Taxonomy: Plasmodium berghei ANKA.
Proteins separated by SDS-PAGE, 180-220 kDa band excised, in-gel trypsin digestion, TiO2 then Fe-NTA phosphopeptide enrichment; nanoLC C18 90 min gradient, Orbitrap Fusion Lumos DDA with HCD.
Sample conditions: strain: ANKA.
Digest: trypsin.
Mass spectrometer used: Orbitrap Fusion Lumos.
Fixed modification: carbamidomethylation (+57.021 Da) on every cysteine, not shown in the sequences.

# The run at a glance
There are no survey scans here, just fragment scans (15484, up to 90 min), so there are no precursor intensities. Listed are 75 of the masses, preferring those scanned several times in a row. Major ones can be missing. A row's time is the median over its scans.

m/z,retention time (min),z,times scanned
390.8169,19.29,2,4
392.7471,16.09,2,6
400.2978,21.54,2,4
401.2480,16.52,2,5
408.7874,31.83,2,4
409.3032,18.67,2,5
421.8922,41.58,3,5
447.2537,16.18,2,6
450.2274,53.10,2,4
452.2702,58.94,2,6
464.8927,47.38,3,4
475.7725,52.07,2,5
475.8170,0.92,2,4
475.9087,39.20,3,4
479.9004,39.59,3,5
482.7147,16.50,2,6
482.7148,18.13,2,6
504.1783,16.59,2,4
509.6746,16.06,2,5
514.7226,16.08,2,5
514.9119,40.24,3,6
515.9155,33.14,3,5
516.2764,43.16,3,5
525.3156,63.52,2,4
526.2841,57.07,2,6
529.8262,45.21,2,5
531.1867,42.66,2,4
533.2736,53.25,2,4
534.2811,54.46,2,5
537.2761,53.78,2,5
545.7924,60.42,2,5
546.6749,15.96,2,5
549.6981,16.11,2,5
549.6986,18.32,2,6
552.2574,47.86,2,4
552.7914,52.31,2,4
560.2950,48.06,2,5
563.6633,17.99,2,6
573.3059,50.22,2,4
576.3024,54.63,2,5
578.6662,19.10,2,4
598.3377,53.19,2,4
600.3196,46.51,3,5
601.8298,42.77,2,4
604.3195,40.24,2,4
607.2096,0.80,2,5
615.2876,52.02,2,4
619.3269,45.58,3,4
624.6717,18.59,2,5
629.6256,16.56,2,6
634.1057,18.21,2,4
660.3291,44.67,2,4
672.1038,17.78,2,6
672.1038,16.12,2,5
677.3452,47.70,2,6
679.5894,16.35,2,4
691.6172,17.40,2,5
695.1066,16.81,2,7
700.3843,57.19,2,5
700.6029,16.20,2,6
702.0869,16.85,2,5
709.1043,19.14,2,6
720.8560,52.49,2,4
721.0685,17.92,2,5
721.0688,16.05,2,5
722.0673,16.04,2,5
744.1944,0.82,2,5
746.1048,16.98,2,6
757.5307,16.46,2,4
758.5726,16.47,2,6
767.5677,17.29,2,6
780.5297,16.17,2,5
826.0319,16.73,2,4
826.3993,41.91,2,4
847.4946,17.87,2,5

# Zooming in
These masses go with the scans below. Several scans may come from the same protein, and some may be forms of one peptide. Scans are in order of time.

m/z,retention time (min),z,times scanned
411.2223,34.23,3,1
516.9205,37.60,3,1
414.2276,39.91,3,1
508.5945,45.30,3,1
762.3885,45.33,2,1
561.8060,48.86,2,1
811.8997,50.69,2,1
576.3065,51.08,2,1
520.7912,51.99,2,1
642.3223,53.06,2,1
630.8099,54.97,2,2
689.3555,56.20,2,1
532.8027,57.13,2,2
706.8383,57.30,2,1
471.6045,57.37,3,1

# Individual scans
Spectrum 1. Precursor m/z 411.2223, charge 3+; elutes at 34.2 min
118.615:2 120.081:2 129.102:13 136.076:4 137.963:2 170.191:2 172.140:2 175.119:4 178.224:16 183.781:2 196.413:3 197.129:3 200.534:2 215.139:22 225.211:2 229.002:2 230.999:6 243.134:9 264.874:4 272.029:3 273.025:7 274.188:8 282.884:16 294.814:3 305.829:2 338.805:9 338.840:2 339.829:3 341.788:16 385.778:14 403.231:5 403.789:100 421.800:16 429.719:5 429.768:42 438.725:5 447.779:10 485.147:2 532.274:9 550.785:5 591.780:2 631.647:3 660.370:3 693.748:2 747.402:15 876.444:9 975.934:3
Match: LELESKEEVR (confidence 0.99)
Ion assignments:
m/z 175.119: y(1)
m/z 215.139: a(2)
m/z 243.134: b(2)
m/z 274.188: y(2)
m/z 403.231: y(3)
m/z 429.719: y(7)-H2O²⁺
m/z 438.725: y(7)²⁺
m/z 532.274: y(4)
m/z 550.785: y(9)-H2O²⁺
m/z 660.370: y(5)
m/z 747.402: y(6)
m/z 876.444: y(7)

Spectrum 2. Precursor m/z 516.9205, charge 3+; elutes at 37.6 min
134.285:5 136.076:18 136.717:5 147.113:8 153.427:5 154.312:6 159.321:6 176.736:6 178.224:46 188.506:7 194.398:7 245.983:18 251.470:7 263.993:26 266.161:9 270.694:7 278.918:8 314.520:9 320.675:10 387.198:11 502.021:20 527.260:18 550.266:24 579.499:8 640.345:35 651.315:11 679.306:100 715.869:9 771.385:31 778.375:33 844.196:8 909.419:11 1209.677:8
Match: RTEYEVMIENHK (confidence 0.99)
Ion assignments:
m/z 136.076: immonium Y
m/z 147.113: y(1)
m/z 266.161: y(2)-H2O
m/z 320.675: y(5)²⁺
m/z 387.198: b(3)
m/z 527.260: y(4)
m/z 550.266: b(4)
m/z 640.345: y(5)
m/z 651.315: a(5)
m/z 679.306: b(5)
m/z 771.385: y(6)
m/z 778.375: b(6)
m/z 909.419: b(7)

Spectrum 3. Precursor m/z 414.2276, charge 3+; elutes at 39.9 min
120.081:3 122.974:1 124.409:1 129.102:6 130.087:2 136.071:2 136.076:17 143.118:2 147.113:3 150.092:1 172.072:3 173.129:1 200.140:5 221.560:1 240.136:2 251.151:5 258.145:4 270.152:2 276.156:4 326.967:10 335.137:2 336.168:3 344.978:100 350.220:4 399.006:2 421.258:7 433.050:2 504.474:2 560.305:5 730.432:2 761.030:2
Match: IHVAPYGNIEK (confidence 0.99)
Ion assignments:
m/z 129.102: y(1)-H2O
m/z 130.087: y(1)-NH3
m/z 136.076: immonium Y
m/z 147.113: y(1)
m/z 251.151: b(2)
m/z 258.145: y(2)-H2O
m/z 276.156: y(2)
m/z 335.137: int YGN
m/z 350.220: b(3)
m/z 421.258: b(4)
m/z 560.305: y(5)

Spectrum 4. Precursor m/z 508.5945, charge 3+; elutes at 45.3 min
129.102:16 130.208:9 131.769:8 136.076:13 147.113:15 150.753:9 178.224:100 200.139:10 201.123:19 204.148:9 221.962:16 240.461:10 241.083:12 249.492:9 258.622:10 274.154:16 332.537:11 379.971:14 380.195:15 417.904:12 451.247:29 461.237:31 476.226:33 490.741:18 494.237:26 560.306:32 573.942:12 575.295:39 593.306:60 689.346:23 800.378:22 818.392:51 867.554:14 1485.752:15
Match: EIHNVIEEVNAEK (confidence 0.99)
Ion assignments:
m/z 129.102: y(1)-H2O
m/z 147.113: y(1)
m/z 380.195: b(3)
m/z 461.237: y(4)
m/z 476.226: b(4)-H2O
m/z 494.237: b(4)
m/z 560.306: y(5)
m/z 575.295: b(5)-H2O
m/z 593.306: b(5)
m/z 689.346: y(6)
m/z 800.378: y(7)-H2O
m/z 818.392: y(7)

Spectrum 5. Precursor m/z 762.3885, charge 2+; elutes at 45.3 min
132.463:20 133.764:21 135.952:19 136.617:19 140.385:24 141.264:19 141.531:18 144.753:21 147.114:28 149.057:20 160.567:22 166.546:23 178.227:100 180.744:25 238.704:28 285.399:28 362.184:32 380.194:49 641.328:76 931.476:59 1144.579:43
Match: EIHNVIEEVNAEK (confidence 0.90)
Ion assignments:
m/z 147.114: y(1)
m/z 362.184: b(3)-H2O
m/z 380.194: b(3)
m/z 641.328: y(11)²⁺
m/z 931.476: y(8)
m/z 1144.579: y(10)

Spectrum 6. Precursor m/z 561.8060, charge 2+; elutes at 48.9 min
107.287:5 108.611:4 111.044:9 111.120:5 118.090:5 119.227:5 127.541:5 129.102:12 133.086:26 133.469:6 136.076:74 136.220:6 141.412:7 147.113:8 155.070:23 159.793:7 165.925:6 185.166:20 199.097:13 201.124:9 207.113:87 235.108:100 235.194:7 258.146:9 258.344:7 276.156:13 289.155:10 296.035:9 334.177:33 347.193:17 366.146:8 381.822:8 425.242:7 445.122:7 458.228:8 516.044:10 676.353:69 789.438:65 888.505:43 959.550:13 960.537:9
Match: YAVILSEAEK (confidence 0.99)
Ion assignments:
m/z 129.102: y(1)-H2O
m/z 136.076: immonium Y
m/z 147.113: y(1)
m/z 201.124: int LS
m/z 207.113: a(2)
m/z 235.108: b(2)
m/z 258.146: y(2)-H2O
m/z 276.156: y(2)
m/z 334.177: b(3)
m/z 347.193: y(3)
m/z 458.228: y(4)-H2O
m/z 676.353: y(6)
m/z 789.438: y(7)
m/z 888.505: y(8)
m/z 959.550: y(9)

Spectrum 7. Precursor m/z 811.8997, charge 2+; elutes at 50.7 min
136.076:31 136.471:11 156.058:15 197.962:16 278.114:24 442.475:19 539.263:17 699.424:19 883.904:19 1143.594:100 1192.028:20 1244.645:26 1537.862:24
Match: YNTTPELEVDSNIK (confidence 0.60); alternatively other (confidence 0.40)
Ion assignments:
m/z 136.076: immonium Y
m/z 278.114: b(2)
m/z 1143.594: y(10)
m/z 1244.645: y(11)

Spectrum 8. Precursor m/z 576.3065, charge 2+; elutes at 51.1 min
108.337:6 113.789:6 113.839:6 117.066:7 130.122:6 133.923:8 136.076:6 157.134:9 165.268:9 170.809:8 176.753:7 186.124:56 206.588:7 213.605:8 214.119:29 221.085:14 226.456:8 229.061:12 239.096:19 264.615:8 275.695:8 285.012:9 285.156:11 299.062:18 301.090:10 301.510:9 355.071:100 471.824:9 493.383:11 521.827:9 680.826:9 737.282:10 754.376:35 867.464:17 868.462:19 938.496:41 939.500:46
Match: NVALYESLSR (confidence 0.90)
Ion assignments:
m/z 136.076: immonium Y
m/z 186.124: a(2)
m/z 214.119: b(2)
m/z 285.156: b(3)
m/z 754.376: y(6)
m/z 867.464: y(7)
m/z 938.496: y(8)
m/z 939.500: y(8)+i

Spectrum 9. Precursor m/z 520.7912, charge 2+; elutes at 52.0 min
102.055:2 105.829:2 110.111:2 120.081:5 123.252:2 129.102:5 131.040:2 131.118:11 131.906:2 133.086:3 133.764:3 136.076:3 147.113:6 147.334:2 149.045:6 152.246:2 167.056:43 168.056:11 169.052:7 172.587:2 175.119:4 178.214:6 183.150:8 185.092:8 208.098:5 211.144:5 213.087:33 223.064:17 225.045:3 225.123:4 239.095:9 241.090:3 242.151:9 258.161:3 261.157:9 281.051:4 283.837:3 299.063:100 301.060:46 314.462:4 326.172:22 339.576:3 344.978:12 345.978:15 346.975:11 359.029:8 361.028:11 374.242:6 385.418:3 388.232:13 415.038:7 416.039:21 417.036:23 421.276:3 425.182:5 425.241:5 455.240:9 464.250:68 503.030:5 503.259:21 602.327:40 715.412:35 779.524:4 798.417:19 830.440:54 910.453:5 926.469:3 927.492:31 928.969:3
Match: IPDIVDNVR (confidence 0.99)
Ion assignments:
m/z 175.119: y(1)
m/z 183.150: a(2)
m/z 211.144: b(2)
m/z 326.172: b(3)
m/z 388.232: y(3)
m/z 425.241: int PDIV
m/z 455.240: y(8)-H2O²⁺
m/z 464.250: y(8)²⁺
m/z 503.259: y(4)
m/z 602.327: y(5)
m/z 715.412: y(6)
m/z 830.440: y(7)
m/z 927.492: y(8)

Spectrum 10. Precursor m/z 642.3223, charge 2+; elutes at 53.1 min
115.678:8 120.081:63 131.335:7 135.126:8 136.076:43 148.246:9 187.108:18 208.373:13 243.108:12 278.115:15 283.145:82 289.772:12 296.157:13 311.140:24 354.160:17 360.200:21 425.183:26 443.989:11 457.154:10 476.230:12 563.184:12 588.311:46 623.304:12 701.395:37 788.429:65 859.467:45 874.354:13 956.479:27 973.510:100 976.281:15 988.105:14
Match: FYNASILDANR (confidence 0.99)
Ion assignments:
m/z 120.081: immonium F
m/z 136.076: immonium Y
m/z 278.115: int YN
m/z 283.145: a(2)
m/z 311.140: b(2)
m/z 360.200: y(3)
m/z 425.183: b(3)
m/z 588.311: y(5)
m/z 701.395: y(6)
m/z 788.429: y(7)
m/z 859.467: y(8)
m/z 956.479: y(9)-NH3
m/z 973.510: y(9)

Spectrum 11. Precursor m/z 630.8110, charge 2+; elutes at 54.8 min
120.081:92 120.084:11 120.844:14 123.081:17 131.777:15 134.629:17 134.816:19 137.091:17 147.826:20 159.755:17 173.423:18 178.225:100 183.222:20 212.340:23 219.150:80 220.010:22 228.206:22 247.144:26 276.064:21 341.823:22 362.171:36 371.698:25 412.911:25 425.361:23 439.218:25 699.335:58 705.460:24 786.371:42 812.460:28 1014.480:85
Match: FVDISPYYEK (confidence 0.99)
Ion assignments:
m/z 120.081: immonium F
m/z 219.150: a(2)
m/z 247.144: b(2)
m/z 362.171: b(3)
m/z 439.218: y(3)
m/z 699.335: y(5)
m/z 786.371: y(6)
m/z 1014.480: y(8)

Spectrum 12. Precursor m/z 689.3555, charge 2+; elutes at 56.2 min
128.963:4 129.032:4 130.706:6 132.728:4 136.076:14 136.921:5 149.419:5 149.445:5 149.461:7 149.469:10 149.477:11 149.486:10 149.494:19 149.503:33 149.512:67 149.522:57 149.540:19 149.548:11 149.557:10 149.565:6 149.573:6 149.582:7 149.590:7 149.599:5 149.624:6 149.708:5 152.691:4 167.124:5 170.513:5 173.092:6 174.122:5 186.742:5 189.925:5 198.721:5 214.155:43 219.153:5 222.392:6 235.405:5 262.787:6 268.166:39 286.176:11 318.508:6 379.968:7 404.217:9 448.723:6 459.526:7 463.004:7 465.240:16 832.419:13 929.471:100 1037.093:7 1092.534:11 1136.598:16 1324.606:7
Match: ATLYPGDSDGLLR (confidence 0.90)
Ion assignments:
m/z 136.076: immonium Y
m/z 173.092: b(2)
m/z 268.166: b(3)-H2O
m/z 286.176: b(3)
m/z 465.240: y(9)²⁺
m/z 832.419: y(8)
m/z 929.471: y(9)
m/z 1092.534: y(10)

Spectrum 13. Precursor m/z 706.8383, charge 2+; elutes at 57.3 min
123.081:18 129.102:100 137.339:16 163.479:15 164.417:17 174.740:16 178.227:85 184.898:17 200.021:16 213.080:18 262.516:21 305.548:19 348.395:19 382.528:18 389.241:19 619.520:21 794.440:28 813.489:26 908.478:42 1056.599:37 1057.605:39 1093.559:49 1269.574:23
Match: DGFGQNYELLEK (confidence 0.90)
Ion assignments:
m/z 129.102: y(1)-H2O
m/z 389.241: y(3)
m/z 794.440: y(6)
m/z 908.478: y(7)
m/z 1093.559: y(9)

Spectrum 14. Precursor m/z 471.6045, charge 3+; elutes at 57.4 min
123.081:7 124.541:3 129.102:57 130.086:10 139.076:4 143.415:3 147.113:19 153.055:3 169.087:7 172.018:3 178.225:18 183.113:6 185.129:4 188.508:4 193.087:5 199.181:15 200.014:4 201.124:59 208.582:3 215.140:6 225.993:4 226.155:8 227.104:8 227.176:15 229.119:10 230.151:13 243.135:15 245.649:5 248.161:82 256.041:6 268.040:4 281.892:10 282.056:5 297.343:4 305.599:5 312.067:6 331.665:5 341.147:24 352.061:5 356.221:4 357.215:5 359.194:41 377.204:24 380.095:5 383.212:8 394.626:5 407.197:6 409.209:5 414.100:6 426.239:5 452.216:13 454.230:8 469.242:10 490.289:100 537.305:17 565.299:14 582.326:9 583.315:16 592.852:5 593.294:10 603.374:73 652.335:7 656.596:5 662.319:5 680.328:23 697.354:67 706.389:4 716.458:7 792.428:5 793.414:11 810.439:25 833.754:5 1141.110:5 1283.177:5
Match: DLKPENILLETK (confidence 0.99)
Ion assignments:
m/z 129.102: y(1)-H2O
m/z 130.086: y(1)-NH3
m/z 147.113: y(1)
m/z 199.181: int IL-CO
m/z 201.124: a(2)
m/z 215.140: int LE-CO
m/z 226.155: int KP
m/z 227.104: int PE
m/z 227.176: int IL
m/z 229.119: b(2)
m/z 230.151: y(2)-H2O
m/z 243.135: int LE
m/z 245.649: y(4)²⁺
m/z 248.161: y(2)
m/z 341.147: int PEN
m/z 356.221: int LLE
m/z 357.215: b(3)
m/z 359.194: y(3)-H2O
m/z 377.204: y(3)
m/z 454.230: int PENI
m/z 469.242: int KPEN
m/z 490.289: y(4)
m/z 565.299: b(5)-H2O
m/z 583.315: b(5)
m/z 592.852: y(10)²⁺
m/z 603.374: y(5)
m/z 680.328: b(6)-NH3
m/z 697.354: b(6)
m/z 716.458: y(6)
m/z 792.428: b(7)-H2O
m/z 793.414: b(7)-NH3
m/z 810.439: b(7)

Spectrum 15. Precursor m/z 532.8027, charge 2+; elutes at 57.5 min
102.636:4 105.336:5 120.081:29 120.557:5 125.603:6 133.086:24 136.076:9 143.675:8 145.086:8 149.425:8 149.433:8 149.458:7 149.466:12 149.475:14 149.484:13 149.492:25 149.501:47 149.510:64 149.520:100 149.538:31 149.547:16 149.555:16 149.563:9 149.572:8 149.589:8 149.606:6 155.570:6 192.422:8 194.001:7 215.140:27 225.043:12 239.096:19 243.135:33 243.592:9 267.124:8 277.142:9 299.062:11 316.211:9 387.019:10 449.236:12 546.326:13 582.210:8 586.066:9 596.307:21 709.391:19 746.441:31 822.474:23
Match: IEILFSSGAK (confidence 0.90)
Ion assignments:
m/z 120.081: immonium F
m/z 215.140: a(2)
m/z 243.135: b(2)
m/z 449.236: y(5)
m/z 596.307: y(6)
m/z 709.391: y(7)
m/z 822.474: y(8)

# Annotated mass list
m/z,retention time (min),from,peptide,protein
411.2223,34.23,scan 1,LELESKEEVR,"Rhoptry neck protein 3, putative (A0A509AVW7)"
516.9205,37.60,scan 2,RTEYEVMIENHK,diphosphoinositol-pentakisphosphate 1-kinase (A0A509AJC8)
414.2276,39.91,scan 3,IHVAPYGNIEK,6-cysteine protein P230 (A0A509AH24)
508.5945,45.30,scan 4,EIHNVIEEVNAEK,"Rhoptry neck protein 3, putative (A0A509AVW7)"
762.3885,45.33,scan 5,EIHNVIEEVNAEK,"Rhoptry neck protein 3, putative (A0A509AVW7)"
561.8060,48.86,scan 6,YAVILSEAEK,diphosphoinositol-pentakisphosphate 1-kinase (A0A509AJC8)
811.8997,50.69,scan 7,YNTTPELEVDSNIK (uncertain),"6-cysteine protein P230 (A0A509AH24), if the peptide is right"
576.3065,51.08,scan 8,NVALYESLSR,"Rhoptry neck protein 3, putative (A0A509AVW7)"
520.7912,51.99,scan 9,IPDIVDNVR,diphosphoinositol-pentakisphosphate 1-kinase (A0A509AJC8)
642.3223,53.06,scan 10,FYNASILDANR,diphosphoinositol-pentakisphosphate 1-kinase (A0A509AJC8)
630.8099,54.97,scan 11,FVDISPYYEK,"Rhoptry neck protein 3, putative (A0A509AVW7)"
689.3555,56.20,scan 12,ATLYPGDSDGLLR,diphosphoinositol-pentakisphosphate 1-kinase (A0A509AJC8)
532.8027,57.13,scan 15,IEILFSSGAK,diphosphoinositol-pentakisphosphate 1-kinase (A0A509AJC8)
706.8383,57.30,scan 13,DGFGQNYELLEK,diphosphoinositol-pentakisphosphate 1-kinase (A0A509AJC8)
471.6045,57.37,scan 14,DLKPENILLETK,CDPK4

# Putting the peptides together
- Scans 1, 4, 5, 8 and 11: 4 peptides of Rhoptry neck protein 3, putative (PBANKA_1464900, A0A509AVW7). These scans cover residues 103-112, 681-693, 1034-1043 and 1512-1521 of its 2248 residues.
- Scans 2, 6, 9, 10, 12, 13 and 15: 7 peptides of diphosphoinositol-pentakisphosphate 1-kinase (PBANKA_1014400, A0A509AJC8). These scans cover residues 269-278, 595-606, 671-683, 860-868, 1066-1076 and 1604-1625 of its 2092 residues.